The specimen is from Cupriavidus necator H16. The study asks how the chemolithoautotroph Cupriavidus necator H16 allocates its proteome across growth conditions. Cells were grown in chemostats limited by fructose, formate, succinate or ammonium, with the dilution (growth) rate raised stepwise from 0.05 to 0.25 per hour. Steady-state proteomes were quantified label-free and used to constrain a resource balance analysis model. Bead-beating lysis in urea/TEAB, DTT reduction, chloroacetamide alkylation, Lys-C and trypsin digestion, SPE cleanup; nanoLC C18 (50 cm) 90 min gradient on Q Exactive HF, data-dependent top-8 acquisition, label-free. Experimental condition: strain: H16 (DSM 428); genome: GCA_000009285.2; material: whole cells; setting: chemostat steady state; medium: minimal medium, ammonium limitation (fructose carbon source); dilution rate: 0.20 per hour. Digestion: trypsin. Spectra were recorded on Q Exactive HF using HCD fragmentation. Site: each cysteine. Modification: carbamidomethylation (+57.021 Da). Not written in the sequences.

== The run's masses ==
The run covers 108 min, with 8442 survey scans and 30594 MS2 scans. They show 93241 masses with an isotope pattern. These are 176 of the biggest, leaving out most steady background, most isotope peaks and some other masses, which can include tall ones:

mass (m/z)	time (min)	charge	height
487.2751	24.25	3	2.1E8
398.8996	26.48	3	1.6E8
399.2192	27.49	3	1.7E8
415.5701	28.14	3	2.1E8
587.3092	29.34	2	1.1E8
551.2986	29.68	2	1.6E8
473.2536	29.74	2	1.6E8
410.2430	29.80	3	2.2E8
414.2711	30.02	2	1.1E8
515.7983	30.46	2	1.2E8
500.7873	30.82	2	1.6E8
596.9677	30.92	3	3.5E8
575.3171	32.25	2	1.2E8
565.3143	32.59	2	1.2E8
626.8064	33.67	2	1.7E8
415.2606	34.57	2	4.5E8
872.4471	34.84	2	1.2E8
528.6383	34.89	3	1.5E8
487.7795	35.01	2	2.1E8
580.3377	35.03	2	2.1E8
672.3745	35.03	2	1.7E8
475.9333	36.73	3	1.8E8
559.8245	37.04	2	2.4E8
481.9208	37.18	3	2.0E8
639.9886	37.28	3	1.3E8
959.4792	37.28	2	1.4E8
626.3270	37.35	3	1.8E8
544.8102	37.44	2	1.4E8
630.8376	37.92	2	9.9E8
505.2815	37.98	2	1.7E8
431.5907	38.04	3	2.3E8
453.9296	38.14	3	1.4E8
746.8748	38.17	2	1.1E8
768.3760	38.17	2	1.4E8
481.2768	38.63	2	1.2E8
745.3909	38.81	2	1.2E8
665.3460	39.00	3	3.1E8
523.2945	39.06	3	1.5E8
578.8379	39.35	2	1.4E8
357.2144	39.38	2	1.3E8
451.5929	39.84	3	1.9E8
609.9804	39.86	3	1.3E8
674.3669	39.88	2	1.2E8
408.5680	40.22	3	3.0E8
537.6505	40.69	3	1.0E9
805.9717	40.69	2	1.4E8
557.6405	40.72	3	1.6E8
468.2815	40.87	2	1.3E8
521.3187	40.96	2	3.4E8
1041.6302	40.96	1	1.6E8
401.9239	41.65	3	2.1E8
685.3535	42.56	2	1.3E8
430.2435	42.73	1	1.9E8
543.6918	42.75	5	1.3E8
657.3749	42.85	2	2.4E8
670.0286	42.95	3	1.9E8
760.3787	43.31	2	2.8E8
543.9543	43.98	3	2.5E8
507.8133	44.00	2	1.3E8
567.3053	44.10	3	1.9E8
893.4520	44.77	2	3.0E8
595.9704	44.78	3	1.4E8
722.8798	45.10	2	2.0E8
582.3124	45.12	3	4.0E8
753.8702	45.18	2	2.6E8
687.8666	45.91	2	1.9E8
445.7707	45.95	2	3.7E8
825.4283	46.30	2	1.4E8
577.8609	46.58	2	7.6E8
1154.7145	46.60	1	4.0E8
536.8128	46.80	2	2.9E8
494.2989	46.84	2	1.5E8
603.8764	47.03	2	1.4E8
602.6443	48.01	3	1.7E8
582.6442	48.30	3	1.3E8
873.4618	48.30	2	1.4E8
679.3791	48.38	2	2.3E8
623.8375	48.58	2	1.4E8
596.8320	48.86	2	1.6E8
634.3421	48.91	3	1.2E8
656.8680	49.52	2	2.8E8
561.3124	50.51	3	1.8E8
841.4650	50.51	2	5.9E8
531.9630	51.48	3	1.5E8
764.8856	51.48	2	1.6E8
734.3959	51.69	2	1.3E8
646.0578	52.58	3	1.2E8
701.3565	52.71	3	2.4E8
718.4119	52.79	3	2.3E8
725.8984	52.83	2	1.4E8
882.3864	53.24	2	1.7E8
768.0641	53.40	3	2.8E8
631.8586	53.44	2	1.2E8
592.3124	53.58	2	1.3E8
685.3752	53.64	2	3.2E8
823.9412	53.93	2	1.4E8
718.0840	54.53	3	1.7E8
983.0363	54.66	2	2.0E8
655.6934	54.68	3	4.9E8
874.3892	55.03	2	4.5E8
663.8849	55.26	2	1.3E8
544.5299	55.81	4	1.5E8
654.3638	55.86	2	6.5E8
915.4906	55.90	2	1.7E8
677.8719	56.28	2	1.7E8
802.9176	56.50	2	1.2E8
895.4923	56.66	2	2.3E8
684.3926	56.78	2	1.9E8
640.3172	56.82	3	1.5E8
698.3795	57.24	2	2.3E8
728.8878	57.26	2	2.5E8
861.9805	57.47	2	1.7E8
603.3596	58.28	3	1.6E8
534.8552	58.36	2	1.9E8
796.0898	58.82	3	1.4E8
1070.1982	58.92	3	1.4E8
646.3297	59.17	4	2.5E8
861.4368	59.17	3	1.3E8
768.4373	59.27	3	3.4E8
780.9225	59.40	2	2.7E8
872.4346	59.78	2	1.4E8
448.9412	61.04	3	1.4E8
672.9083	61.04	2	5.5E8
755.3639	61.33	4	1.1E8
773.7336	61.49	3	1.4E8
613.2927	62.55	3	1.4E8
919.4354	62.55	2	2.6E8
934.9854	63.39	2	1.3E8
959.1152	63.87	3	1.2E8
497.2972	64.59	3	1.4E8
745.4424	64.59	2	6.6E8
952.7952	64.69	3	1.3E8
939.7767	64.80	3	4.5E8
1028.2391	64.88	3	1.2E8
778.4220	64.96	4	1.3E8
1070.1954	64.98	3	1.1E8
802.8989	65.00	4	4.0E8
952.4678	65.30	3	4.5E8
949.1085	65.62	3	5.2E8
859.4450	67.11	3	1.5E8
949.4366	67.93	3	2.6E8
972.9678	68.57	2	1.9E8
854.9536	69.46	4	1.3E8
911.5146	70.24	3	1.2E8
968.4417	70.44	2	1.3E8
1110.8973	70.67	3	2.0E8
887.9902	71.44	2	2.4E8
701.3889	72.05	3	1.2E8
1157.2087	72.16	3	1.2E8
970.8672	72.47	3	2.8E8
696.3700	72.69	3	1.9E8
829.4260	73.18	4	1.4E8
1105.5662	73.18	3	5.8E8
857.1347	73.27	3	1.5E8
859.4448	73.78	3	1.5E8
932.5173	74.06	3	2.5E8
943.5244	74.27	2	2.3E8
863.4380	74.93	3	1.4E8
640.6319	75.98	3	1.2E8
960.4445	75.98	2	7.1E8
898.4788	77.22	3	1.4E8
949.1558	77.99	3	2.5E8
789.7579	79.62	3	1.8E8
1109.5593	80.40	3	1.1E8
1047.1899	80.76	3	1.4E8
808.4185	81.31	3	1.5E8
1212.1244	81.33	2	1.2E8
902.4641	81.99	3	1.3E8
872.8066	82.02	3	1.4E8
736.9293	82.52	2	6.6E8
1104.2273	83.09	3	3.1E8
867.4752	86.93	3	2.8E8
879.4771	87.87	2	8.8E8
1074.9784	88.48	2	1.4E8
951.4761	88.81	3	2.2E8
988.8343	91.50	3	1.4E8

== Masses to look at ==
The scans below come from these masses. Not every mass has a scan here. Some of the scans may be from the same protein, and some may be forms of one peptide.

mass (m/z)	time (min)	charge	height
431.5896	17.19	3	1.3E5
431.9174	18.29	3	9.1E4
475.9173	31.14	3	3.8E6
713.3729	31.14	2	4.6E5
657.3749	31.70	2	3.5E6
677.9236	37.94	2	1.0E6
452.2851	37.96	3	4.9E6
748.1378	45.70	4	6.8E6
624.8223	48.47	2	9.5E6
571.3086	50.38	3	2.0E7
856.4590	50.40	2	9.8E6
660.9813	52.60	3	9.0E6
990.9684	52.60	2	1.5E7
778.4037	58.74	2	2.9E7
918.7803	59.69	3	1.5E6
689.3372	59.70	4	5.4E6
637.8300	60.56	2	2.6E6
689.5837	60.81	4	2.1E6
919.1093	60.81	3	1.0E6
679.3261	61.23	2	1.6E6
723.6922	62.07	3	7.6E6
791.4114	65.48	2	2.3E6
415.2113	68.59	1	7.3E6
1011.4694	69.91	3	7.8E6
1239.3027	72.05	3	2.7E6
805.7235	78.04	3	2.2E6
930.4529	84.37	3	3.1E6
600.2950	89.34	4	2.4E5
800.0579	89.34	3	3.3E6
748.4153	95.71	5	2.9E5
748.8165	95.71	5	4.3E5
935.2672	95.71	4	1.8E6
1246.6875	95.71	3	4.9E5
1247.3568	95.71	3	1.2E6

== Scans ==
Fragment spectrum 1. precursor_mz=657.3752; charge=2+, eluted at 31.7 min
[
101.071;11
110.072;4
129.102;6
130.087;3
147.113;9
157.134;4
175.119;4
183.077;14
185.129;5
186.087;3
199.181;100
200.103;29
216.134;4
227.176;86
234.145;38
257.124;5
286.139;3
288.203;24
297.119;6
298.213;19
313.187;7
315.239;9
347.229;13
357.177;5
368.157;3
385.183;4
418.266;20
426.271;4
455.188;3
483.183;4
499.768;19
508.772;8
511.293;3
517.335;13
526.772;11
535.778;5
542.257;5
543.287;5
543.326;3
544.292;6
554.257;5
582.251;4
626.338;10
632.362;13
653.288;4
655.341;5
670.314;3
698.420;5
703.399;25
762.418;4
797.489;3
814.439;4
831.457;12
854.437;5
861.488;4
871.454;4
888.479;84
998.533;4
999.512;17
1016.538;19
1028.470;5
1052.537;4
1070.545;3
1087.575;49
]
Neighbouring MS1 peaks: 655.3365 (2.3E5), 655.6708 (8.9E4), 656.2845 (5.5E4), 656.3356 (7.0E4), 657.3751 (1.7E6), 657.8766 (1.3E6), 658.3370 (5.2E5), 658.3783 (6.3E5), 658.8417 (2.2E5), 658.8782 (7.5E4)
Identified fragments: [(147.113, "y1"), (234.145, "y2"), (347.229, "y3"), (418.266, "y4"), (517.335, "y5"), (632.362, "y6"), (703.399, "y7"), (831.457, "y8"), (888.479, "y9"), (1016.538, "y10"), (508.772, "y10++"), (1087.575, "y11"), (544.292, "y11++"), (227.176, "b2"), (298.213, "b3"), (426.271, "b4"), (129.102, "y1-H2O"), (130.087, "y1-NH3"), (216.134, "y2-H2O"), (871.454, "y9-NH3"), (998.533, "y10-H2O"), (999.512, "y10-NH3"), (499.768, "y10-H2O++"), (1070.545, "y11-NH3"), (535.778, "y11-NH3++"), (199.181, "a2"), (157.134, "internal LA-CO"), (185.129, "internal LA"), (186.087, "internal QG"), (200.103, "internal AQ"), (257.124, "internal AQG"), (286.139, "internal ADV"), (313.187, "internal LAQ"), (357.177, "internal ADVA"), (385.183, "internal AQGQ"), (101.071, "immonium Q")]
Candidates, best first:
1. LLAQGQADVAISK (confidence 0.99)

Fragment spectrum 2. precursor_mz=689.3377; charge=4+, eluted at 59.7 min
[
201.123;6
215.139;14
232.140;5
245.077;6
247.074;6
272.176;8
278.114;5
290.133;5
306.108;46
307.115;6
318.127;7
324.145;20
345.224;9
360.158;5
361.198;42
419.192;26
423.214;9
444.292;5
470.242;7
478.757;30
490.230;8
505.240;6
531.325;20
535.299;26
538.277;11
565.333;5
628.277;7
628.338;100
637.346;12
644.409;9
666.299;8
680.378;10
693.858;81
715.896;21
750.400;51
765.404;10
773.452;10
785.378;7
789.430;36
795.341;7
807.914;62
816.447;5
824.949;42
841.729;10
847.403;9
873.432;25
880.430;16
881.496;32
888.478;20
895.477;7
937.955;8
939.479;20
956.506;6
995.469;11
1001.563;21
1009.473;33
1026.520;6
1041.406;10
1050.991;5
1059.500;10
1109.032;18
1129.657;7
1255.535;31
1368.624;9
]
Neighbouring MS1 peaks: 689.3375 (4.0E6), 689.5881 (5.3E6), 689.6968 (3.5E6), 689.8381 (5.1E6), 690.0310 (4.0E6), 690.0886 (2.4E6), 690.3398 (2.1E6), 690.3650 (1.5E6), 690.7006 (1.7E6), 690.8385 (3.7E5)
Identified fragments: [(361.198, "y2"), (956.506, "y7"), (478.757, "y7++"), (535.299, "y8++"), (628.338, "y9++"), (693.858, "y10++"), (750.400, "y11++"), (807.914, "y12++"), (873.432, "y13++"), (937.955, "y14++"), (995.469, "y15++"), (1059.500, "y16++"), (1109.032, "y17++"), (785.378, "y18+++"), (847.403, "y19+++"), (215.139, "b2"), (538.277, "b4"), (637.346, "b5"), (765.404, "b6"), (880.430, "b7"), (1009.473, "b8"), (505.240, "b8++"), (1255.535, "b10"), (628.277, "b10++"), (1368.624, "b11"), (939.479, "y7-NH3"), (470.242, "y7-NH3++"), (1050.991, "y16-NH3++"), (245.077, "internal DE"), (247.074, "internal MD"), (290.133, "internal MW-CO"), (318.127, "internal MW"), (324.145, "internal WH"), (360.158, "internal MDL"), (423.214, "internal WHV")]
Candidates, best first:
1. TLWHVQDEMDLMWIPVRNEWR (confidence 0.99)

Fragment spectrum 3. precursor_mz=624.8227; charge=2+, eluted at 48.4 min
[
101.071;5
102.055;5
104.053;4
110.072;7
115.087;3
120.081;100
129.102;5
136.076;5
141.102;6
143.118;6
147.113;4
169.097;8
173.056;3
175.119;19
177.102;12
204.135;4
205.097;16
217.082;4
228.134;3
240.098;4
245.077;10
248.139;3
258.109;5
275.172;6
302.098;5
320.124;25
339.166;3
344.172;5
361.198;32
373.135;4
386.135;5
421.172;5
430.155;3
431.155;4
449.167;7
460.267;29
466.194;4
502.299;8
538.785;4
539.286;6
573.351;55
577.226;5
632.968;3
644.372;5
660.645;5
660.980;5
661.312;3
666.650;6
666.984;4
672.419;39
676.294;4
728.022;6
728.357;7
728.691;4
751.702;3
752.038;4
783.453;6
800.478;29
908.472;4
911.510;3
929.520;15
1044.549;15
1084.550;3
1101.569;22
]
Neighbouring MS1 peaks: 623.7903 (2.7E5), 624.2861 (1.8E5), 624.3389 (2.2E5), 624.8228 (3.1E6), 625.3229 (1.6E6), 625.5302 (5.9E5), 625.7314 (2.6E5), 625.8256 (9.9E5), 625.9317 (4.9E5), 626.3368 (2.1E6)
Identified fragments: [(175.119, "y1"), (361.198, "y2"), (460.267, "y3"), (573.351, "y4"), (672.419, "y5"), (800.478, "y6"), (929.520, "y7"), (1044.549, "y8"), (1101.569, "y9"), (205.097, "b2"), (320.124, "b3"), (449.167, "b4"), (577.226, "b5"), (676.294, "b6"), (344.172, "y2-NH3"), (783.453, "y6-NH3"), (911.510, "y7-H2O"), (1084.550, "y9-NH3"), (431.155, "b4-H2O"), (177.102, "a2"), (421.172, "a4"), (173.056, "internal GD"), (217.082, "internal DE-CO"), (228.134, "internal QV"), (240.098, "internal EQ-H2O"), (245.077, "internal DE"), (258.109, "internal EQ"), (302.098, "internal GDE"), (373.135, "internal DEQ"), (430.155, "internal GDEQ"), (101.071, "immonium Q"), (102.055, "immonium E"), (120.081, "immonium F")]
Candidates, best first:
1. FGDEQVLVWR (confidence 0.99)

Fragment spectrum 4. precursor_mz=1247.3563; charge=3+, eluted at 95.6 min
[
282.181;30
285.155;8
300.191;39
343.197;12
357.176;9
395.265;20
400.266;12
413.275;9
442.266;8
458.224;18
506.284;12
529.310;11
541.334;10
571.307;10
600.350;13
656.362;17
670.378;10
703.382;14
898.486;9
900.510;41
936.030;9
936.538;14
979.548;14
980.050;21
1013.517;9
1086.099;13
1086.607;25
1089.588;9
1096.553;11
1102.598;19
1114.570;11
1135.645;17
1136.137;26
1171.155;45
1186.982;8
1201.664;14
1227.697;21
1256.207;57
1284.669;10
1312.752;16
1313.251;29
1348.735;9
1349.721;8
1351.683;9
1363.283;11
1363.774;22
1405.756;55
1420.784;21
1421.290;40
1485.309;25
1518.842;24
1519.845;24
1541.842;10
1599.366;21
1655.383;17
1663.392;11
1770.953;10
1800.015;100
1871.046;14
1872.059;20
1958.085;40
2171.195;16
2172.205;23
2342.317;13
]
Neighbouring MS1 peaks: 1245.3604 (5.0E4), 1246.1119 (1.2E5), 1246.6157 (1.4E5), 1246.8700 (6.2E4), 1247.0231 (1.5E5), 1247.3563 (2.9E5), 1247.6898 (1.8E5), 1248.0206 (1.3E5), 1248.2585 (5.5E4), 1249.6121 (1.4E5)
Identified fragments: [(400.266, "y3"), (529.310, "y4"), (600.350, "y5"), (1102.598, "y9"), (1201.664, "y10"), (1348.735, "y11"), (1405.756, "y12"), (703.382, "y12++"), (1518.842, "y13"), (1800.015, "y16"), (900.510, "y16++"), (1871.046, "y17"), (936.030, "y17++"), (1958.085, "y18"), (979.548, "y18++"), (2171.195, "y20"), (1086.099, "y20++"), (1135.645, "y21++"), (1171.155, "y22++"), (1227.697, "y23++"), (1256.207, "y24++"), (1312.752, "y25++"), (1363.283, "y26++"), (1420.784, "y27++"), (1485.309, "y28++"), (1541.842, "y29++"), (1599.366, "y30++"), (1663.392, "y31++"), (300.191, "b3"), (413.275, "b4"), (541.334, "b5"), (656.362, "b6"), (898.486, "b8"), (1013.517, "b9"), (1114.570, "b10"), (1284.669, "b12"), (282.181, "b3-H2O"), (395.265, "b4-H2O"), (1096.553, "b10-H2O"), (285.155, "internal AVN"), (343.197, "internal TLQ"), (357.176, "internal LQD"), (442.266, "internal VTLQ"), (458.224, "internal TLQD"), (936.538, "y17++ iso1"), (980.050, "y18++ iso1"), (1086.607, "y20++ iso1"), (1136.137, "y21++ iso1"), (1313.251, "y25++ iso1"), (1363.774, "y26++ iso1"), (1421.290, "y27++ iso1"), (1519.845, "y13 iso1"), (1872.059, "y17 iso1"), (2172.205, "y20 iso1")]
Candidates, best first:
1. VVTLQDLEDTLGIAVNVSAPALLGFVNQFLAERPK at M+2 (confidence 0.99)

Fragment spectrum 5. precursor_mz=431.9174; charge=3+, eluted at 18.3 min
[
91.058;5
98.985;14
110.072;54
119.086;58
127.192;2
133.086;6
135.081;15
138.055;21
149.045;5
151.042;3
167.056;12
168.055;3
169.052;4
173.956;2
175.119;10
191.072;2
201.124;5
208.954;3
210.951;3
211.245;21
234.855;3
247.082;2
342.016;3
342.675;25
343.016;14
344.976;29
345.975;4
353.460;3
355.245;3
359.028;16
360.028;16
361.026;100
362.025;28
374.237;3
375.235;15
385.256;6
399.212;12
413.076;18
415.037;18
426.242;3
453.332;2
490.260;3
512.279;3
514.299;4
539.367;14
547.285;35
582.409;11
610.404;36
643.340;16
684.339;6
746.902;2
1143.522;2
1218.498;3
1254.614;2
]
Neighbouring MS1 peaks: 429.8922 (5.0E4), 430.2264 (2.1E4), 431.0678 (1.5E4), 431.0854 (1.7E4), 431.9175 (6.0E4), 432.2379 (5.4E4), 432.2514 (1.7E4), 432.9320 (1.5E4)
Identified fragments: [(175.119, "y1"), (375.235, "y3"), (490.260, "y4"), (547.285, "y5"), (684.339, "y6"), (342.675, "y6++"), (355.245, "b3"), (539.367, "b5"), (610.404, "b6"), (374.237, "b7++"), (582.409, "a6"), (426.242, "precursor-NH3+++"), (110.072, "immonium H")]
Candidates, best first:
1. RVVIAAHGN[+0.9840]SIR (confidence 0.99)

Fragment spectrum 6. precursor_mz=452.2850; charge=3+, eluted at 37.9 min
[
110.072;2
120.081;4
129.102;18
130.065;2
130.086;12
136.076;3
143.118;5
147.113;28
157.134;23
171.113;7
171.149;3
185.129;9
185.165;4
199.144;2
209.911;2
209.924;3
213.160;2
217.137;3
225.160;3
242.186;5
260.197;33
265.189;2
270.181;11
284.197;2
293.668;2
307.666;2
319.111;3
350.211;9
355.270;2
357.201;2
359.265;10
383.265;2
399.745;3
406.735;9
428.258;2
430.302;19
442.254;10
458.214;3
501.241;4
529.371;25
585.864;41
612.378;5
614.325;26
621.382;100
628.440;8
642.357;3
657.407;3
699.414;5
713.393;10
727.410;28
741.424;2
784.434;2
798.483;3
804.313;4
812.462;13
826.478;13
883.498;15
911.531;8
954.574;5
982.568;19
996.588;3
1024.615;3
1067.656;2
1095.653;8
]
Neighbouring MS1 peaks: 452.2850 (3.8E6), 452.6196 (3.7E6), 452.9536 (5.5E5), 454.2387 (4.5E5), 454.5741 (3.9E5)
Identified fragments: [(147.113, "y1"), (260.197, "y2"), (359.265, "y3"), (430.302, "y4"), (529.371, "y5"), (265.189, "y5++"), (628.440, "y6"), (585.864, "y11++"), (621.382, "y12++"), (185.129, "b2"), (428.258, "b4"), (614.325, "b6"), (307.666, "b6++"), (727.410, "b7"), (826.478, "b8"), (996.588, "b10"), (1095.653, "b11"), (129.102, "y1-H2O"), (130.086, "y1-NH3"), (242.186, "y2-H2O"), (612.378, "y12-H2O++"), (157.134, "a2"), (699.414, "a7"), (798.483, "a8"), (1067.656, "a11"), (143.118, "internal VA-CO"), (171.113, "internal VA"), (171.149, "internal VV-CO"), (185.165, "internal LV-CO"), (199.144, "internal VV"), (213.160, "internal LV"), (270.181, "internal VVA"), (284.197, "internal AVL"), (383.265, "internal LVVA")]
Candidates, best first:
1. IASRGELVVAVLK (confidence 0.99)

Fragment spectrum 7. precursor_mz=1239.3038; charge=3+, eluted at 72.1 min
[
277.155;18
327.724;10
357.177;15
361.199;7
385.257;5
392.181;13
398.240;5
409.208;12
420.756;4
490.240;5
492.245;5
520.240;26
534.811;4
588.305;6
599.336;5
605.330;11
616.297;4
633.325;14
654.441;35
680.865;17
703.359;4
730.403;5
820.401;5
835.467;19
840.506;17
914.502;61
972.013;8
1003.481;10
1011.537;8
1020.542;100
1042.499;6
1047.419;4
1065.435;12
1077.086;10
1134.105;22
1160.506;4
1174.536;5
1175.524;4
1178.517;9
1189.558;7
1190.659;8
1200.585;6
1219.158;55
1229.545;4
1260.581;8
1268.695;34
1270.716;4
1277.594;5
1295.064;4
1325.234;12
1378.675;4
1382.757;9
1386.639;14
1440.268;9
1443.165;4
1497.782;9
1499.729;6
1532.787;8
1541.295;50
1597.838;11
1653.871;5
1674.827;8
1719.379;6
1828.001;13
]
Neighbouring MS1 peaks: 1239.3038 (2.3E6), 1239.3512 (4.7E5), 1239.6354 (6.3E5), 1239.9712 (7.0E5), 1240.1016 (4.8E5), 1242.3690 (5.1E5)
Identified fragments: [(385.257, "y3"), (654.441, "y5"), (327.724, "y5++"), (840.506, "y7"), (420.756, "y7++"), (534.811, "y9++"), (599.336, "y10++"), (680.865, "y11++"), (730.403, "y12++"), (835.467, "y14++"), (1828.001, "y16"), (914.502, "y16++"), (972.013, "y17++"), (1020.542, "y18++"), (1077.086, "y19++"), (1134.105, "y20++"), (1190.659, "y21++"), (1219.158, "y22++"), (1268.695, "y23++"), (1325.234, "y24++"), (1382.757, "y25++"), (1440.268, "y26++"), (1497.782, "y27++"), (1541.295, "y28++"), (1597.838, "y29++"), (1719.379, "y31++"), (277.155, "b2"), (392.181, "b3"), (520.240, "b4"), (633.325, "b5"), (1065.435, "b9"), (1178.517, "b10"), (1277.594, "b11"), (1674.827, "b15"), (1011.537, "y18-H2O++"), (1532.787, "y28-NH3++"), (616.297, "b5-NH3"), (1047.419, "b9-H2O"), (1160.506, "b10-H2O"), (492.245, "a4"), (605.330, "a5"), (357.177, "internal LDQ"), (398.240, "internal GLNI")]
Candidates, best first:
1. YLDQISDDDIVGLNIPN[+0.9840]GTPLVYELDADLRPLR at M+2 (confidence 0.90)

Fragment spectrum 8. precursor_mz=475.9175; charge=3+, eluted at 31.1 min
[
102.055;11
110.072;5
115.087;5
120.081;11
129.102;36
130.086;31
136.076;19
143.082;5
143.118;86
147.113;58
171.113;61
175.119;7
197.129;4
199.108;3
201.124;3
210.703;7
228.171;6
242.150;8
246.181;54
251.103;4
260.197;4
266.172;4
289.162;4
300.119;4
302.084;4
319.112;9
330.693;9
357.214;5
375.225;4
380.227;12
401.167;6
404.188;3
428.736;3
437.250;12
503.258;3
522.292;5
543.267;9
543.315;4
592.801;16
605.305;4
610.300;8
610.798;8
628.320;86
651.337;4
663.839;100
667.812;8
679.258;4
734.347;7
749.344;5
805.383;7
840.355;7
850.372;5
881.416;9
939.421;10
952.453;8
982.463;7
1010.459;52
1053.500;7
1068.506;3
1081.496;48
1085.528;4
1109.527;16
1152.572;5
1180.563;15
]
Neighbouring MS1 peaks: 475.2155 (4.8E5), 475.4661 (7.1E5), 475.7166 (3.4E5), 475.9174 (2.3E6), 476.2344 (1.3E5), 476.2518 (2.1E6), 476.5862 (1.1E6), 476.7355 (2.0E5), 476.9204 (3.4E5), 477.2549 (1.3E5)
Identified fragments: [(147.113, "y1"), (246.181, "y2"), (375.225, "y3"), (522.292, "y4"), (651.337, "y5"), (1085.528, "y8"), (543.267, "y8++"), (592.801, "y9++"), (628.320, "y10++"), (663.839, "y11++"), (171.113, "b2"), (242.150, "b3"), (330.693, "b6++"), (1180.563, "b10"), (129.102, "y1-H2O"), (130.086, "y1-NH3"), (228.171, "y2-H2O"), (357.214, "y3-H2O"), (1068.506, "y8-NH3"), (143.118, "a2"), (1152.572, "a10"), (115.087, "internal AA-CO"), (143.082, "internal AA"), (102.055, "immonium E"), (120.081, "immonium F"), (136.076, "immonium Y")]
Candidates, best first:
1. VAAVYRDEFEVK (confidence 0.99)

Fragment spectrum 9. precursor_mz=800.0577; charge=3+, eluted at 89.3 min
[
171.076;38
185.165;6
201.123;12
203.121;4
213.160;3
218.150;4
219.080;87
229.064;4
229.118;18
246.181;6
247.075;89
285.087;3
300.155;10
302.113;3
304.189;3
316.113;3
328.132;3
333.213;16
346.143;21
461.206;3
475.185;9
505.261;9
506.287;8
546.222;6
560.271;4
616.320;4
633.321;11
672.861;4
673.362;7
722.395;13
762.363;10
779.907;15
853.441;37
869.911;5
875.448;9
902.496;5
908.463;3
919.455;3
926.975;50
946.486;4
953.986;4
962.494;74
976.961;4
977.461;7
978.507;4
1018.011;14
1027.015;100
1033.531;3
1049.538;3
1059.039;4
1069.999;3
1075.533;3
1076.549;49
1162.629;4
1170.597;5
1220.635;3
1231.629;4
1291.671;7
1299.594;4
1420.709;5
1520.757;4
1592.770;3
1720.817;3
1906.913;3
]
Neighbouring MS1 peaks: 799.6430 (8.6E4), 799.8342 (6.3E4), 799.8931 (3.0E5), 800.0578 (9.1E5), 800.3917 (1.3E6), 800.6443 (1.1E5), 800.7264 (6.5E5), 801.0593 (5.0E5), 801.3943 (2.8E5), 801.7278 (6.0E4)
Identified fragments: [(246.181, "y2"), (333.213, "y3"), (505.261, "y5"), (633.321, "y6"), (762.363, "y7"), (875.448, "y8"), (946.486, "y9"), (1075.533, "y10"), (1231.629, "y11"), (616.320, "y11++"), (672.861, "y12++"), (722.395, "y13++"), (779.907, "y14++"), (853.441, "y15++"), (926.975, "y16++"), (962.494, "y17++"), (1027.015, "y18++"), (1076.549, "y19++"), (247.075, "b2"), (346.143, "b3"), (475.185, "b4"), (546.222, "b5"), (953.986, "y17-NH3++"), (1018.011, "y18-H2O++"), (229.064, "b2-H2O"), (328.132, "b3-H2O"), (219.080, "a2"), (185.165, "internal VI-CO"), (201.123, "internal VE-CO"), (213.160, "internal VI"), (229.118, "internal VE"), (300.155, "internal VEA")]
Candidates, best first:
1. DMVEAFFDVIREALEQGDSVK (confidence 0.99)

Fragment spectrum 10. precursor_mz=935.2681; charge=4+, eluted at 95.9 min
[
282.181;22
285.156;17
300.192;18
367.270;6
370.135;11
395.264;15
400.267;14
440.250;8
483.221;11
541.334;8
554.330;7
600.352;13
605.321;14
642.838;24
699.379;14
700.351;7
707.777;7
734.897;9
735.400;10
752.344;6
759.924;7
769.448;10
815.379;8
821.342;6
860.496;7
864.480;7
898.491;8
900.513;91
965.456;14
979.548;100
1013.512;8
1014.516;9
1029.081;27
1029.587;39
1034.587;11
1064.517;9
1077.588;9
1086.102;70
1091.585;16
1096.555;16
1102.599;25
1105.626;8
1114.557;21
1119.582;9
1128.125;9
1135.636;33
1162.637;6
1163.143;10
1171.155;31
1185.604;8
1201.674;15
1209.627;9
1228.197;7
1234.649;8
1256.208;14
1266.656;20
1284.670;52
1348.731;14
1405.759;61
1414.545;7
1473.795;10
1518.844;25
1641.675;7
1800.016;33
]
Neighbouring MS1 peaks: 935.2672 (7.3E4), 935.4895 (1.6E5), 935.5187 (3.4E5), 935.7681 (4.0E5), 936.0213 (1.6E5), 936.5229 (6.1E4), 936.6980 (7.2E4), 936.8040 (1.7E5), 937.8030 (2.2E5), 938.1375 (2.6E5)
Identified fragments: [(400.267, "y3"), (600.352, "y5"), (860.496, "y7"), (1102.599, "y9"), (1201.674, "y10"), (1348.731, "y11"), (1405.759, "y12"), (1518.844, "y13"), (759.924, "y13++"), (1800.016, "y16"), (900.513, "y16++"), (979.548, "y18++"), (1029.081, "y19++"), (1086.102, "y20++"), (1135.636, "y21++"), (1171.155, "y22++"), (1256.208, "y24++"), (300.192, "b3"), (541.334, "b5"), (769.448, "b7"), (898.491, "b8"), (1013.512, "b9"), (1114.557, "b10"), (1284.670, "b12"), (1077.588, "y20-NH3++"), (1162.637, "y22-NH3++"), (282.181, "b3-H2O"), (395.264, "b4-H2O"), (1096.555, "b10-H2O"), (1209.627, "b11-H2O"), (1266.656, "b12-H2O"), (285.156, "internal AVN"), (1014.516, "b9 iso1"), (1029.587, "y19++ iso1"), (1163.143, "y22-NH3++ iso1")]
Candidates, best first:
1. VVTLQDLEDTLGIAVNVSAPALLGFVNQFLAERPK (confidence 0.99)

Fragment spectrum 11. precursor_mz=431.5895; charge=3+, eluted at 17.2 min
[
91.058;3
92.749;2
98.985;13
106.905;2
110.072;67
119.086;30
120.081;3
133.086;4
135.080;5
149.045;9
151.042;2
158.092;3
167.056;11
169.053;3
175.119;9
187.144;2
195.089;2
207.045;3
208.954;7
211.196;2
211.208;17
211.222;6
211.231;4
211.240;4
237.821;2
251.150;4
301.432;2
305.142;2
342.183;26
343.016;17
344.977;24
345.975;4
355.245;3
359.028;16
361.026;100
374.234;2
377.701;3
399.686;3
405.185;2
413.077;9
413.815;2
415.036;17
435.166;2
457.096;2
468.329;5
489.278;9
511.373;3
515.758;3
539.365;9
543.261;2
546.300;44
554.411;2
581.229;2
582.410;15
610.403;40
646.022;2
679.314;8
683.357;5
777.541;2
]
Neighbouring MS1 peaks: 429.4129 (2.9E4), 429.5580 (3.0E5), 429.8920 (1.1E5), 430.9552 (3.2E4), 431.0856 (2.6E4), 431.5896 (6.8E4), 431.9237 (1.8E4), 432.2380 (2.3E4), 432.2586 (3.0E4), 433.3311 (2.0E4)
Against scan 5, this peptide measures about 0.98 Da lighter. Shared peaks include that scan's b3, b5, b6, b7++ and y1. Moved by the same mass, divided by the ion's charge: that scan's y4 to 489.278, y5 to 546.300, y6 to 683.357, y6++ to 342.183.
Identified fragments: [(175.119, "y1"), (489.278, "y4"), (546.300, "y5"), (683.357, "y6"), (342.183, "y6++"), (377.701, "y7++"), (355.245, "b3"), (468.329, "b4"), (539.365, "b5"), (610.403, "b6"), (374.234, "b7++"), (158.092, "y1-NH3"), (120.081, "b2-NH3++"), (511.373, "a5"), (582.410, "a6"), (110.072, "immonium H")]
Candidates, best first:
1. RVVIAAHGNSIR (confidence 0.99)

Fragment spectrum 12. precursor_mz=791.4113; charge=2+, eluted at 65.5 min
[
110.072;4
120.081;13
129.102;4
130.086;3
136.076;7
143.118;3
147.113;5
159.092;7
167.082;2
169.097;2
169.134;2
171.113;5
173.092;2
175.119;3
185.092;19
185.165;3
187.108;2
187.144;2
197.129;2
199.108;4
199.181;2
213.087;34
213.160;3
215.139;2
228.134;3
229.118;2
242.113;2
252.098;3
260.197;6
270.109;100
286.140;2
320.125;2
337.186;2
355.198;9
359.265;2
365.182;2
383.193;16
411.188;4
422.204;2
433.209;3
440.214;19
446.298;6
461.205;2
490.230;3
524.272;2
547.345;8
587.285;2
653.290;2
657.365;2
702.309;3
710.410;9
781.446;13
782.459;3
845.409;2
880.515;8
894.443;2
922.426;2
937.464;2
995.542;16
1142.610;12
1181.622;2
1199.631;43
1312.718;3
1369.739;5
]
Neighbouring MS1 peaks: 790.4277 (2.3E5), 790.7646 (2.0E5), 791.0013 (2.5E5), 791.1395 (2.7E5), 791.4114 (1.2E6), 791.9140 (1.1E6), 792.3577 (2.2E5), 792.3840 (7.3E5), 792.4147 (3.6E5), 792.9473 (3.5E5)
Identified fragments: [(147.113, "y1"), (260.197, "y2"), (359.265, "y3"), (446.298, "y4"), (547.345, "y5"), (710.410, "y6"), (781.446, "y7"), (880.515, "y8"), (995.542, "y9"), (1142.610, "y10"), (1199.631, "y11"), (1312.718, "y12"), (1369.739, "y13"), (213.087, "b2"), (270.109, "b3"), (383.193, "b4"), (440.214, "b5"), (587.285, "b6"), (702.309, "b7"), (129.102, "y1-H2O"), (130.086, "y1-NH3"), (1181.622, "y11-H2O"), (252.098, "b3-H2O"), (365.182, "b4-H2O"), (422.204, "b5-H2O"), (185.092, "a2"), (242.113, "a3"), (355.198, "a4"), (143.118, "internal GL-CO"), (169.097, "internal SV-H2O"), (171.113, "internal GL"), (185.165, "internal VL-CO"), (187.108, "internal SV"), (213.160, "internal VL"), (228.134, "internal GLG"), (286.140, "internal DVA"), (320.125, "internal GFD"), (433.209, "internal LGFD"), (120.081, "immonium F"), (136.076, "immonium Y")]
Candidates, best first:
1. [+26.0157]-DAGLGFDVAYTSVLK (confidence 0.85)
2. something else (confidence 0.15)

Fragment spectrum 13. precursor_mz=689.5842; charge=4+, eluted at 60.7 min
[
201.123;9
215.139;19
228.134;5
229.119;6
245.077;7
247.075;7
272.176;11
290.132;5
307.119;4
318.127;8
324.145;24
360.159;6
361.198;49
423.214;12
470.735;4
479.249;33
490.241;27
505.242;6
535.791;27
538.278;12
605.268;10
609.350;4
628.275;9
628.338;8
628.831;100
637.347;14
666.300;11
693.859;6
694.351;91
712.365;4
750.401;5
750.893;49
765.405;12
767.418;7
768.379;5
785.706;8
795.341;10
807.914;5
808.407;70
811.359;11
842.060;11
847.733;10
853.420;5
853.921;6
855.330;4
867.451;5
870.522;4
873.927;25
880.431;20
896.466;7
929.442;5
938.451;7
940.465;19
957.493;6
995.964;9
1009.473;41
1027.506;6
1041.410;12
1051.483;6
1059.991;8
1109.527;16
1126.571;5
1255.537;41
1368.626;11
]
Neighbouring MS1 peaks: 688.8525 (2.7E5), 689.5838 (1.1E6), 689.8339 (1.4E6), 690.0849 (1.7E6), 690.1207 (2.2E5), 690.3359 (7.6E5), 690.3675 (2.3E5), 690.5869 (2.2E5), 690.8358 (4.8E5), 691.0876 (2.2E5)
Compared with scan 2, the neutral mass is about 0.99 Da heavier. Shared peaks include scan 2's b6, b7, b8, b8++, b10, b10++, b11 and y2. Moved by the same mass, divided by the ion's charge: scan 2's y7 to 957.493, y7++ to 479.249, y8++ to 535.791, y9++ to 628.831, y10++ to 694.351.
Identified fragments: [(361.198, "y2"), (490.241, "y3"), (605.268, "y4"), (957.493, "y7"), (479.249, "y7++"), (535.791, "y8++"), (628.831, "y9++"), (694.351, "y10++"), (750.893, "y11++"), (808.407, "y12++"), (873.927, "y13++"), (938.451, "y14++"), (995.964, "y15++"), (1059.991, "y16++"), (1109.527, "y17++"), (785.706, "y18+++"), (847.733, "y19+++"), (215.139, "b2"), (538.278, "b4"), (637.347, "b5"), (765.405, "b6"), (880.431, "b7"), (1009.473, "b8"), (505.242, "b8++"), (1255.537, "b10"), (628.275, "b10++"), (1368.626, "b11"), (940.465, "y7-NH3"), (470.735, "y7-NH3++"), (929.442, "y14-H2O++"), (1051.483, "y16-NH3++"), (609.350, "a5"), (201.123, "internal DL-CO"), (228.134, "internal VQ"), (229.119, "internal DL"), (245.077, "internal DE"), (247.075, "internal MD"), (290.132, "internal MW-CO"), (318.127, "internal MW"), (324.145, "internal WH"), (360.159, "internal MDL"), (423.214, "internal WHV")]
Candidates, best first:
1. TLWHVQDEMDLMWIPVRN[+0.9840]EWR (confidence 0.99)

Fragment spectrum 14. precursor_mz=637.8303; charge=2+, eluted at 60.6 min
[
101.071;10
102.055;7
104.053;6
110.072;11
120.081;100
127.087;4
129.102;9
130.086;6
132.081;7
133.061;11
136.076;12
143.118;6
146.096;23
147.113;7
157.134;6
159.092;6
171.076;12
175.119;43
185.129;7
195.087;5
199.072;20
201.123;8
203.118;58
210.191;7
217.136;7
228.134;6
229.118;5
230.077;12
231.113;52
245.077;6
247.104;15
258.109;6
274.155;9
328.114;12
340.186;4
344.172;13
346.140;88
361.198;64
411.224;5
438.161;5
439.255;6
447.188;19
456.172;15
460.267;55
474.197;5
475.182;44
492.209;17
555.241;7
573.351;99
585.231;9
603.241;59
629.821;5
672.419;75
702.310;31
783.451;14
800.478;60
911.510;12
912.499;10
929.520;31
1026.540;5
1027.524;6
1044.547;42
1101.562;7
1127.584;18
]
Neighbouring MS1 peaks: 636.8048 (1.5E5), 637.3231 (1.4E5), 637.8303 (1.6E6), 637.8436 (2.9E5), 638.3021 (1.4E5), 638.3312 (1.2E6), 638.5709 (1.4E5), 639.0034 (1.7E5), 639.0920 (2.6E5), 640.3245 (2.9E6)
Relative to scan 3, the neutral mass is about 26.02 Da heavier. Shared peaks include that scan's y2, y3, y4, y5, y6, y7, y8 and y9. Shifted by that mass: scan 3's b2 to 231.113, b3 to 346.140, b4 to 475.182, b5 to 603.241, b6 to 702.310.
Identified fragments: [(175.119, "y1"), (361.198, "y2"), (460.267, "y3"), (573.351, "y4"), (672.419, "y5"), (800.478, "y6"), (929.520, "y7"), (1044.547, "y8"), (1101.562, "y9"), (231.113, "b2"), (346.140, "b3"), (475.182, "b4"), (603.241, "b5"), (702.310, "b6"), (344.172, "y2-NH3"), (783.451, "y6-NH3"), (911.510, "y7-H2O"), (912.499, "y7-NH3"), (1026.540, "y8-H2O"), (1027.524, "y8-NH3"), (585.231, "b5-H2O"), (146.096, "a1"), (203.118, "a2"), (447.188, "a4"), (228.134, "internal QV"), (245.077, "internal DE"), (258.109, "internal EQ"), (101.071, "immonium Q"), (102.055, "immonium E"), (120.081, "immonium F"), (159.092, "immonium W")]
Candidates, best first:
1. [+26.0157]-FGDEQVLVWR (confidence 0.85)
2. something else (confidence 0.15)

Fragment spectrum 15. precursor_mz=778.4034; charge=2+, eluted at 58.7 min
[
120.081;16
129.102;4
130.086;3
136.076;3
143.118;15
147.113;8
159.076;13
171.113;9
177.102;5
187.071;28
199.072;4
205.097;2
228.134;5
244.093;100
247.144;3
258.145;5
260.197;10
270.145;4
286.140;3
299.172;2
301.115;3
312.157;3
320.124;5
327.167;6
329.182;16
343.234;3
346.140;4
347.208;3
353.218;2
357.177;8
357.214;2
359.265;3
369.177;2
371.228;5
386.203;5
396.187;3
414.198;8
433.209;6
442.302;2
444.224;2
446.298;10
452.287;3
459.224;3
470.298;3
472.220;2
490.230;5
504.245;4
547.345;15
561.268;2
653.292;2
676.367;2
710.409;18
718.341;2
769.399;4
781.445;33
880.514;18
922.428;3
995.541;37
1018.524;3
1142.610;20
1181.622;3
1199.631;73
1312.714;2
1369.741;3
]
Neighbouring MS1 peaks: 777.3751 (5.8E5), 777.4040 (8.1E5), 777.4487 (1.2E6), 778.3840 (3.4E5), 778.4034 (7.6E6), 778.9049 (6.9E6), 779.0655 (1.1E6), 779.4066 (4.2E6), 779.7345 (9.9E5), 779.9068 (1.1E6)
Compared with scan 12, this peptide measures about 26.02 Da lighter. Recurring here: that scan's y6, y7, y8, y9, y10, y11, y12 and y13. Shifted by that mass: scan 12's b2 to 187.071, b3 to 244.093, b4 to 357.177, b5 to 414.198, b6 to 561.268.
Identified fragments: [(147.113, "y1"), (260.197, "y2"), (359.265, "y3"), (446.298, "y4"), (547.345, "y5"), (710.409, "y6"), (781.445, "y7"), (880.514, "y8"), (995.541, "y9"), (1142.610, "y10"), (1199.631, "y11"), (1312.714, "y12"), (1369.741, "y13"), (187.071, "b2"), (244.093, "b3"), (357.177, "b4"), (414.198, "b5"), (561.268, "b6"), (129.102, "y1-H2O"), (130.086, "y1-NH3"), (1181.622, "y11-H2O"), (676.367, "y13-H2O++"), (396.187, "b5-H2O"), (159.076, "a2"), (329.182, "a4"), (386.203, "a5"), (769.399, "precursor-H2O++"), (143.118, "internal GL-CO"), (171.113, "internal GL"), (177.102, "internal GF-CO"), (205.097, "internal GF"), (228.134, "internal GLG"), (286.140, "internal DVA"), (299.172, "internal AGLG"), (320.124, "internal GFD"), (433.209, "internal LGFD"), (120.081, "immonium F"), (136.076, "immonium Y")]
Candidates, best first:
1. DAGLGFDVAYTSVLK (confidence 0.99)

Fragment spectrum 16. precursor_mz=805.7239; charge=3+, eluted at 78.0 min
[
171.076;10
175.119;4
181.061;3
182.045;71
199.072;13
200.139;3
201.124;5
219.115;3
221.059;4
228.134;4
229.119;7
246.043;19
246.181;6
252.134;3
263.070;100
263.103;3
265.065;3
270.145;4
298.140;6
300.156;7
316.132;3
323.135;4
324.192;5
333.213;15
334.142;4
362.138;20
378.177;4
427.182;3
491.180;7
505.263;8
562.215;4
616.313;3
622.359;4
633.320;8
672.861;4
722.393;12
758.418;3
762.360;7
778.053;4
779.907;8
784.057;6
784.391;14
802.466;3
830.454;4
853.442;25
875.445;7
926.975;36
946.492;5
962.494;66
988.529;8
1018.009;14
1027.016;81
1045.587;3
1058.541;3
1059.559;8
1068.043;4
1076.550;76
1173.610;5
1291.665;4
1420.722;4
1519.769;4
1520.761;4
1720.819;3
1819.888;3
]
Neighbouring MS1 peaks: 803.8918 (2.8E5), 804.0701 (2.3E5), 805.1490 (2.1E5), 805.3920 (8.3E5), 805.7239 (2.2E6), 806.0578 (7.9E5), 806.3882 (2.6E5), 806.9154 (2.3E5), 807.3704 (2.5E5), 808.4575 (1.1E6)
Identified fragments: [(246.181, "y2"), (333.213, "y3"), (505.263, "y5"), (633.320, "y6"), (762.360, "y7"), (875.445, "y8"), (946.492, "y9"), (616.313, "y11++"), (672.861, "y12++"), (722.393, "y13++"), (779.907, "y14++"), (853.442, "y15++"), (926.975, "y16++"), (962.494, "y17++"), (1027.016, "y18++"), (1076.550, "y19++"), (263.070, "b2"), (362.138, "b3"), (491.180, "b4"), (562.215, "b5"), (1018.009, "y18-H2O++"), (1068.043, "y19-NH3++"), (199.072, "b2-CH4SO"), (298.140, "b3-CH4SO"), (427.182, "b4-CH4SO"), (334.142, "a3"), (784.057, "precursor-CH4SO+++"), (201.124, "internal VE-CO"), (219.115, "internal AF"), (229.119, "internal VE"), (263.103, "internal FD"), (300.156, "internal VEA"), (784.391, "precursor-CH4SO+++ iso1")]
Candidates, best first:
1. DM[+15.9949]VEAFFDVIREALEQGDSVK at M+1 (confidence 0.99)

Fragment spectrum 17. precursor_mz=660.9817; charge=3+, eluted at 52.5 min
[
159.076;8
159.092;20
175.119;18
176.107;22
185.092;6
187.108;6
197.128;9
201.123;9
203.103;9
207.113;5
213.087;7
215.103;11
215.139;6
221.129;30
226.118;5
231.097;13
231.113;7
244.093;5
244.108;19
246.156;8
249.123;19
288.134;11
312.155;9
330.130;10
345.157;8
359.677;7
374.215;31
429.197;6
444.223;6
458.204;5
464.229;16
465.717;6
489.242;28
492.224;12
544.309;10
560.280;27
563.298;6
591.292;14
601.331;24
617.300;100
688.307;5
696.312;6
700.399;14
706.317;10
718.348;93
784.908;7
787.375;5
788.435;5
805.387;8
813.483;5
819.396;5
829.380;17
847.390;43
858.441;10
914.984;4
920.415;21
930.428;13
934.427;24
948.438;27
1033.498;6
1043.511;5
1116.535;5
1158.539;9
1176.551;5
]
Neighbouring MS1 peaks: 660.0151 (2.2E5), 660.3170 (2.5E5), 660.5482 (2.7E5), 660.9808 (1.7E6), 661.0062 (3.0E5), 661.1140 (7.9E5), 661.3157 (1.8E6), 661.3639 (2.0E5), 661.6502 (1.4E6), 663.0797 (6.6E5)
Identified fragments: [(175.119, "y1"), (246.156, "y2"), (374.215, "y3"), (489.242, "y4"), (560.280, "y5"), (617.300, "y6"), (718.348, "y7"), (359.677, "y7++"), (847.390, "y8"), (948.438, "y9"), (1176.551, "y11"), (249.123, "b2"), (492.224, "b4"), (591.292, "b5"), (706.317, "b6"), (805.387, "b7"), (920.415, "b8"), (1033.498, "b9"), (829.380, "y8-H2O"), (930.428, "y9-H2O"), (465.717, "y9-H2O++"), (1043.511, "y10-H2O"), (1158.539, "y11-H2O"), (231.113, "b2-H2O"), (288.134, "b3-H2O"), (688.307, "b6-H2O"), (787.375, "b7-H2O"), (1116.535, "b10-H2O"), (221.129, "a2"), (464.229, "a4"), (563.298, "a5"), (159.076, "internal TG"), (187.108, "internal VD-CO"), (197.128, "internal LT-H2O"), (203.103, "internal TE-CO"), (213.087, "internal TE-H2O"), (215.103, "internal VD"), (215.139, "internal LT"), (231.097, "internal TE"), (244.093, "internal DQ"), (244.108, "internal GW"), (330.130, "internal DVD"), (345.157, "internal TGW"), (429.197, "internal VDVD"), (444.223, "internal TGWV"), (458.204, "internal GWVD"), (159.092, "immonium W")]
Candidates, best first:
1. FTGWVDVDLTETGADQAR (confidence 0.99)

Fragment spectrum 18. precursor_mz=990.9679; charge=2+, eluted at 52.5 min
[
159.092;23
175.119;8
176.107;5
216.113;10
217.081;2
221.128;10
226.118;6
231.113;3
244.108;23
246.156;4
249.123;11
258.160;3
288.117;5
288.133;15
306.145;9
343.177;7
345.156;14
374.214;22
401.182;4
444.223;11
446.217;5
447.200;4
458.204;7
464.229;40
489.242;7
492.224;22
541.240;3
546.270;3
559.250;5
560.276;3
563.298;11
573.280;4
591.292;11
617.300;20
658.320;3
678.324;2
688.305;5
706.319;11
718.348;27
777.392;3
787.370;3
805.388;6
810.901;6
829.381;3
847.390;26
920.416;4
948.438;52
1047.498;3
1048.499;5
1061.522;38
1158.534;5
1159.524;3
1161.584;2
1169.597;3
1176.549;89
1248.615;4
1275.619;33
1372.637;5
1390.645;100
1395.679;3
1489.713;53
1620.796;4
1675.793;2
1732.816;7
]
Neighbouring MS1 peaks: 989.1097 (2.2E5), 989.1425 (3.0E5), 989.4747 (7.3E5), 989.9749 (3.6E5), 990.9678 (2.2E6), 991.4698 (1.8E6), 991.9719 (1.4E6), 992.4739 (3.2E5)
Same neutral mass as scan 17, at another charge and at about the same time. The peaks in common include that scan's y3, y4, y5, y6, y7, y8, y9 and y11.
Identified fragments: [(175.119, "y1"), (246.156, "y2"), (374.214, "y3"), (489.242, "y4"), (560.276, "y5"), (617.300, "y6"), (718.348, "y7"), (847.390, "y8"), (948.438, "y9"), (1061.522, "y10"), (1176.549, "y11"), (1275.619, "y12"), (1390.645, "y13"), (1489.713, "y14"), (1675.793, "y15"), (1732.816, "y16"), (249.123, "b2"), (306.145, "b3"), (492.224, "b4"), (591.292, "b5"), (706.319, "b6"), (805.388, "b7"), (920.416, "b8"), (829.381, "y8-H2O"), (1158.534, "y11-H2O"), (1159.524, "y11-NH3"), (1372.637, "y13-H2O"), (231.113, "b2-H2O"), (288.133, "b3-H2O"), (573.280, "b5-H2O"), (688.305, "b6-H2O"), (787.370, "b7-H2O"), (221.128, "a2"), (464.229, "a4"), (563.298, "a5"), (678.324, "a6"), (777.392, "a7"), (216.113, "internal GW-CO"), (244.108, "internal GW"), (288.117, "internal ETG"), (343.177, "internal GWV"), (345.156, "internal TGW"), (401.182, "internal WVD"), (444.223, "internal TGWV"), (458.204, "internal GWVD"), (159.092, "immonium W")]
Candidates, best first:
1. FTGWVDVDLTETGADQAR (confidence 0.99)

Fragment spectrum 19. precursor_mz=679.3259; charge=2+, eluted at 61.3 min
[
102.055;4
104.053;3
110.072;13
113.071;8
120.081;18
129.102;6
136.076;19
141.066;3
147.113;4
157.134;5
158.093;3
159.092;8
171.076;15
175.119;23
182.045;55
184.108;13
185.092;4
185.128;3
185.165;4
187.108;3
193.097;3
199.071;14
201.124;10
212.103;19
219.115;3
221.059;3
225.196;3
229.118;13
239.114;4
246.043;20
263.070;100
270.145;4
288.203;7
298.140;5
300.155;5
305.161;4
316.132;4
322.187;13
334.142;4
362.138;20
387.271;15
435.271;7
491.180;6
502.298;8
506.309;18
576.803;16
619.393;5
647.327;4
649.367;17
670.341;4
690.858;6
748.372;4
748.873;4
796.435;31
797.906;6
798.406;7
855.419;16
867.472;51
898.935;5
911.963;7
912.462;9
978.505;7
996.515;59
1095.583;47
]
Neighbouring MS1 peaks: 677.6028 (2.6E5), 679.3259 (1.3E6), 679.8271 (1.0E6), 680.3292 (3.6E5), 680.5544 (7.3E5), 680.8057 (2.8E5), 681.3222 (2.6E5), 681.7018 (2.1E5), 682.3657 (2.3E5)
Identified fragments: [(175.119, "y1"), (288.203, "y2"), (387.271, "y3"), (502.298, "y4"), (649.367, "y5"), (796.435, "y6"), (867.472, "y7"), (996.515, "y8"), (1095.583, "y9"), (263.070, "b2"), (362.138, "b3"), (491.180, "b4"), (158.093, "y1-NH3"), (978.505, "y8-H2O"), (199.071, "b2-CH4SO"), (298.140, "b3-CH4SO"), (334.142, "a3"), (647.327, "precursor-CH4SO++"), (201.124, "internal VE-CO"), (219.115, "internal AF"), (229.118, "internal VE"), (300.155, "internal VEA"), (102.055, "immonium E"), (104.053, "immonium M"), (120.081, "immonium F")]
Candidates, best first:
1. DM[+15.9949]VEAFFDVIR (confidence 0.99)

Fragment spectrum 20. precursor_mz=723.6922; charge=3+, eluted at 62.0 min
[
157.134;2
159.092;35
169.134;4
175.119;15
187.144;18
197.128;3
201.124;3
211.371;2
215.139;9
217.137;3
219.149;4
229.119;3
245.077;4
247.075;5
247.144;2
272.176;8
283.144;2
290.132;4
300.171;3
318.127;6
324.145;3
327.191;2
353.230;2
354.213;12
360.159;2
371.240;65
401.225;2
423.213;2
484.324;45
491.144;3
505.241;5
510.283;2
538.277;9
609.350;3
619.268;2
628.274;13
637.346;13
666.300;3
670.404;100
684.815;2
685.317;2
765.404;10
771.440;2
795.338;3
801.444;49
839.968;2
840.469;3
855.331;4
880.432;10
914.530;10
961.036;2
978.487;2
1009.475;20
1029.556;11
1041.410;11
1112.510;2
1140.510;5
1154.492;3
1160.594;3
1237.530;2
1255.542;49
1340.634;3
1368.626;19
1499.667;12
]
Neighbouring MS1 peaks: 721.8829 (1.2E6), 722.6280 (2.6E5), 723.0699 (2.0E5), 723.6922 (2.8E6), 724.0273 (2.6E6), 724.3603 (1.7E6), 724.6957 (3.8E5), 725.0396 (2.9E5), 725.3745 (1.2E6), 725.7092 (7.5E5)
Relative to scan 2, the neutral mass is about 585.27 Da lighter. Shared peaks include scan 2's b5, b6, b7, b8, b8++, b10, b10++ and b11. Moved by the same mass: that scan's y7 to 371.240 (y3 here).
Identified fragments: [(175.119, "y1"), (371.240, "y3"), (484.324, "y4"), (670.404, "y5"), (801.444, "y6"), (914.530, "y7"), (1029.556, "y8"), (1160.594, "y9"), (215.139, "b2"), (538.277, "b4"), (637.346, "b5"), (765.404, "b6"), (880.432, "b7"), (1009.475, "b8"), (505.241, "b8++"), (1140.510, "b9"), (1255.542, "b10"), (628.274, "b10++"), (1368.626, "b11"), (684.815, "b11++"), (1499.667, "b12"), (353.230, "y3-H2O"), (354.213, "y3-NH3"), (327.191, "y5-NH3++"), (197.128, "b2-H2O"), (1237.530, "b10-H2O"), (619.268, "b10-H2O++"), (187.144, "a2"), (510.283, "a4"), (609.350, "a5"), (1340.634, "a11"), (201.124, "internal DL-CO"), (229.119, "internal DL"), (245.077, "internal DE"), (247.075, "internal MD"), (272.176, "internal LW-CO"), (290.132, "internal MW-CO"), (300.171, "internal LW"), (318.127, "internal MW"), (324.145, "internal WH"), (360.159, "internal MDL"), (423.213, "internal WHV"), (491.144, "internal DEMD"), (159.092, "immonium W"), (685.317, "b11++ iso1")]
Candidates, best first:
1. TLWHVQDEMDLMWIPVR (confidence 0.99)

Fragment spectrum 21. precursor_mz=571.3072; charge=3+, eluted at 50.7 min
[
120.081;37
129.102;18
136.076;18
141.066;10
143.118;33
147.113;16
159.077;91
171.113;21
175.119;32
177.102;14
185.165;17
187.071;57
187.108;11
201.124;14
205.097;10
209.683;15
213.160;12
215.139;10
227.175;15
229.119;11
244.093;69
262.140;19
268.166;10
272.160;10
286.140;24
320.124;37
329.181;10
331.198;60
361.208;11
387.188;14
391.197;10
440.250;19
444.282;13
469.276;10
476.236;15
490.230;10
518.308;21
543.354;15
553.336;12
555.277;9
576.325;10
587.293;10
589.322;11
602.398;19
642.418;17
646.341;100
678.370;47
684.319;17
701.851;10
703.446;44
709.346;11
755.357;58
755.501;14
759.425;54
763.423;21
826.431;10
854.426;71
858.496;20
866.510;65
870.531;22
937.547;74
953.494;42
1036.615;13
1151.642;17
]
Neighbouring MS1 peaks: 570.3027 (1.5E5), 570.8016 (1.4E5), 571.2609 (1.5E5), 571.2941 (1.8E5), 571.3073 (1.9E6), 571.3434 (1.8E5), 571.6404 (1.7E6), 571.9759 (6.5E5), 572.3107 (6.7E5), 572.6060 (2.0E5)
Compared with scan 15, the neutral mass is about 156.11 Da heavier. The peaks in common include that scan's b2 and b3. Shifted by that mass: scan 15's y4 to 602.398 (y5 here), y5 to 703.446 (y6 here), y6 to 866.510 (y7 here), y7 to 937.547 (y8 here), y8 to 1036.615 (y9 here).
Identified fragments: [(175.119, "y1"), (602.398, "y5"), (703.446, "y6"), (866.510, "y7"), (937.547, "y8"), (469.276, "y8++"), (1036.615, "y9"), (1151.642, "y10"), (576.325, "y10++"), (678.370, "y12++"), (763.423, "y14++"), (187.071, "b2"), (244.093, "b3"), (159.077, "a2"), (286.140, "internal DVA"), (320.124, "internal GFD"), (120.081, "immonium F"), (136.076, "immonium Y")]
Candidates, best first:
1. DAGLGFDVAYTSVLKR (confidence 0.99)

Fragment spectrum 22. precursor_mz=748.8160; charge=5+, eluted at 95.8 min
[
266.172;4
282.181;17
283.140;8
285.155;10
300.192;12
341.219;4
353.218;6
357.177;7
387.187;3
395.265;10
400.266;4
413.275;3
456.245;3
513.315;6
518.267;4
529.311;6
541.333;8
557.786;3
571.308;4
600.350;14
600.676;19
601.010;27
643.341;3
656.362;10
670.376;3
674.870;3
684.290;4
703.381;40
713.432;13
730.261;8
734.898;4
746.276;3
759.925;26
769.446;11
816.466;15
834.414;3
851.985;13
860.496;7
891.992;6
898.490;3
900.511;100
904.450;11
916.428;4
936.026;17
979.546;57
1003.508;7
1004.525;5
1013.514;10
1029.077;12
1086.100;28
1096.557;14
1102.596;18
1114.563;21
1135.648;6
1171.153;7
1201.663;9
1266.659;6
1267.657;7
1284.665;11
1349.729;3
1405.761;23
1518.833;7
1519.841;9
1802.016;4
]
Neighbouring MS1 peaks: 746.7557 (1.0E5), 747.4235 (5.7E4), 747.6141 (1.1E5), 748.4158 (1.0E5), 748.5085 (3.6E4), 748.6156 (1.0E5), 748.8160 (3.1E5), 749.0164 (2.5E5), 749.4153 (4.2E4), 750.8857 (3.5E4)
Identified fragments: [(400.266, "y3"), (529.311, "y4"), (600.350, "y5"), (713.432, "y6"), (860.496, "y7"), (1102.596, "y9"), (1201.663, "y10"), (674.870, "y11++"), (1405.761, "y12"), (703.381, "y12++"), (1518.833, "y13"), (759.925, "y13++"), (816.466, "y14++"), (851.985, "y15++"), (900.511, "y16++"), (600.676, "y16+++"), (936.026, "y17++"), (979.546, "y18++"), (1029.077, "y19++"), (1086.100, "y20++"), (1171.153, "y22++"), (300.192, "b3"), (413.275, "b4"), (541.333, "b5"), (656.362, "b6"), (769.446, "b7"), (898.490, "b8"), (1013.514, "b9"), (1114.563, "b10"), (1284.665, "b12"), (891.992, "y16-NH3++"), (282.181, "b3-H2O"), (395.265, "b4-H2O"), (1096.557, "b10-H2O"), (1266.659, "b12-H2O"), (285.155, "internal AVN"), (341.219, "internal GIAV"), (353.218, "internal APAL"), (357.177, "internal LQD"), (387.187, "internal DTLG"), (601.010, "y16+++ iso1"), (1267.657, "b12-H2O iso1"), (1519.841, "y13 iso1")]
Candidates, best first:
1. VVTLQDLEDTLGIAVNVSAPALLGFVNQFLAERPK at M+2 (confidence 0.99)

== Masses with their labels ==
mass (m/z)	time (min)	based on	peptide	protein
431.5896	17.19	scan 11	RVVIAAHGNSIR	gpmA
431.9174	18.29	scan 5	RVVIAAHGN[+0.9840]SIR	gpmA
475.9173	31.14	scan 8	VAAVYRDEFEVK	Amino acid ABC transporter substrate-binding protein (A0AAF1D4M0)
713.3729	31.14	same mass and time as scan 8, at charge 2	VAAVYRDEFEVK	Amino acid ABC transporter substrate-binding protein (A0AAF1D4M0)
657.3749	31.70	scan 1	LLAQGQADVAISK	Amino acid ABC transporter substrate-binding protein (A0AAF1D4M0)
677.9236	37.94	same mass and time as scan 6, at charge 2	IASRGELVVAVLK	Amino acid ABC transporter substrate-binding protein (A0AAF1D4M0)
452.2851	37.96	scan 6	IASRGELVVAVLK	Amino acid ABC transporter substrate-binding protein (A0AAF1D4M0)
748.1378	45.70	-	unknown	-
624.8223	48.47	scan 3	FGDEQVLVWR	gpmA
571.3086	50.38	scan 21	DAGLGFDVAYTSVLKR	gpmA
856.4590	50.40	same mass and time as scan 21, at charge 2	DAGLGFDVAYTSVLKR	gpmA
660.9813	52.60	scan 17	FTGWVDVDLTETGADQAR	gpmA
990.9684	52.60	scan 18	FTGWVDVDLTETGADQAR	gpmA
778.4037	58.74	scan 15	DAGLGFDVAYTSVLK	gpmA
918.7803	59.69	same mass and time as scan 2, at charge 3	TLWHVQDEMDLMWIPVRNEWR	gpmA
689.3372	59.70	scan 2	TLWHVQDEMDLMWIPVRNEWR	gpmA
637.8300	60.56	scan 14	[+26.0157]-FGDEQVLVWR	gpmA
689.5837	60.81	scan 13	TLWHVQDEMDLMWIPVRN[+0.9840]EWR	gpmA
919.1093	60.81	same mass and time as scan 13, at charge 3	TLWHVQDEMDLMWIPVRN[+0.9840]EWR	gpmA
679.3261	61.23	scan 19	DM[+15.9949]VEAFFDVIR	ihfA
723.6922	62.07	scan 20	TLWHVQDEMDLMWIPVR	gpmA
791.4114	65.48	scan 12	[+26.0157]-DAGLGFDVAYTSVLK	gpmA
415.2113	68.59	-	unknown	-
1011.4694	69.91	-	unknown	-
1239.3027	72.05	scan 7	YLDQISDDDIVGLNIPN[+0.9840]GTPLVYELDADLRPLR at M+2	gpmA
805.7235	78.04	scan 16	DM[+15.9949]VEAFFDVIREALEQGDSVK at M+1	ihfA
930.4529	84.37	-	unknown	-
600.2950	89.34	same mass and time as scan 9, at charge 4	DMVEAFFDVIREALEQGDSVK	ihfA
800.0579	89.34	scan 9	DMVEAFFDVIREALEQGDSVK	ihfA
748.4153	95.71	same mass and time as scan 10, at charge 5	VVTLQDLEDTLGIAVNVSAPALLGFVNQFLAERPK	Amino acid ABC transporter substrate-binding protein (A0AAF1D4M0)
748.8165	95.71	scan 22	VVTLQDLEDTLGIAVNVSAPALLGFVNQFLAERPK at M+2	Amino acid ABC transporter substrate-binding protein (A0AAF1D4M0)
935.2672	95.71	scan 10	VVTLQDLEDTLGIAVNVSAPALLGFVNQFLAERPK	Amino acid ABC transporter substrate-binding protein (A0AAF1D4M0)
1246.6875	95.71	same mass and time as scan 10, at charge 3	VVTLQDLEDTLGIAVNVSAPALLGFVNQFLAERPK	Amino acid ABC transporter substrate-binding protein (A0AAF1D4M0)
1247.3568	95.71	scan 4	VVTLQDLEDTLGIAVNVSAPALLGFVNQFLAERPK at M+2	Amino acid ABC transporter substrate-binding protein (A0AAF1D4M0)

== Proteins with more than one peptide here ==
- Scans 1, 4, 6, 8, 10 and 22: 4 peptides of Amino acid ABC transporter substrate-binding protein (E6A55_31405, A0AAF1D4M0). These scans cover residues 88-100, 148-160, 250-261 and 276-310 of its 323 residues.
- Scans 2, 3, 5, 7, 11, 12, 13, 14, 15, 17, 18, 20 and 21: 8 peptides of 2,3-bisphosphoglycerate-dependent phosphoglycerate mutase (gpmA, Q0KET8). These scans cover residues 20-37, 45-60, 64-84, 105-114, 176-187 and 192-224 of its 248 residues.
- Scans 9, 16 and 19: 2 peptides of Integration host factor subunit alpha (ihfA, A0AAE6DFQ9). These scans cover residues 62-82 of its 136 residues.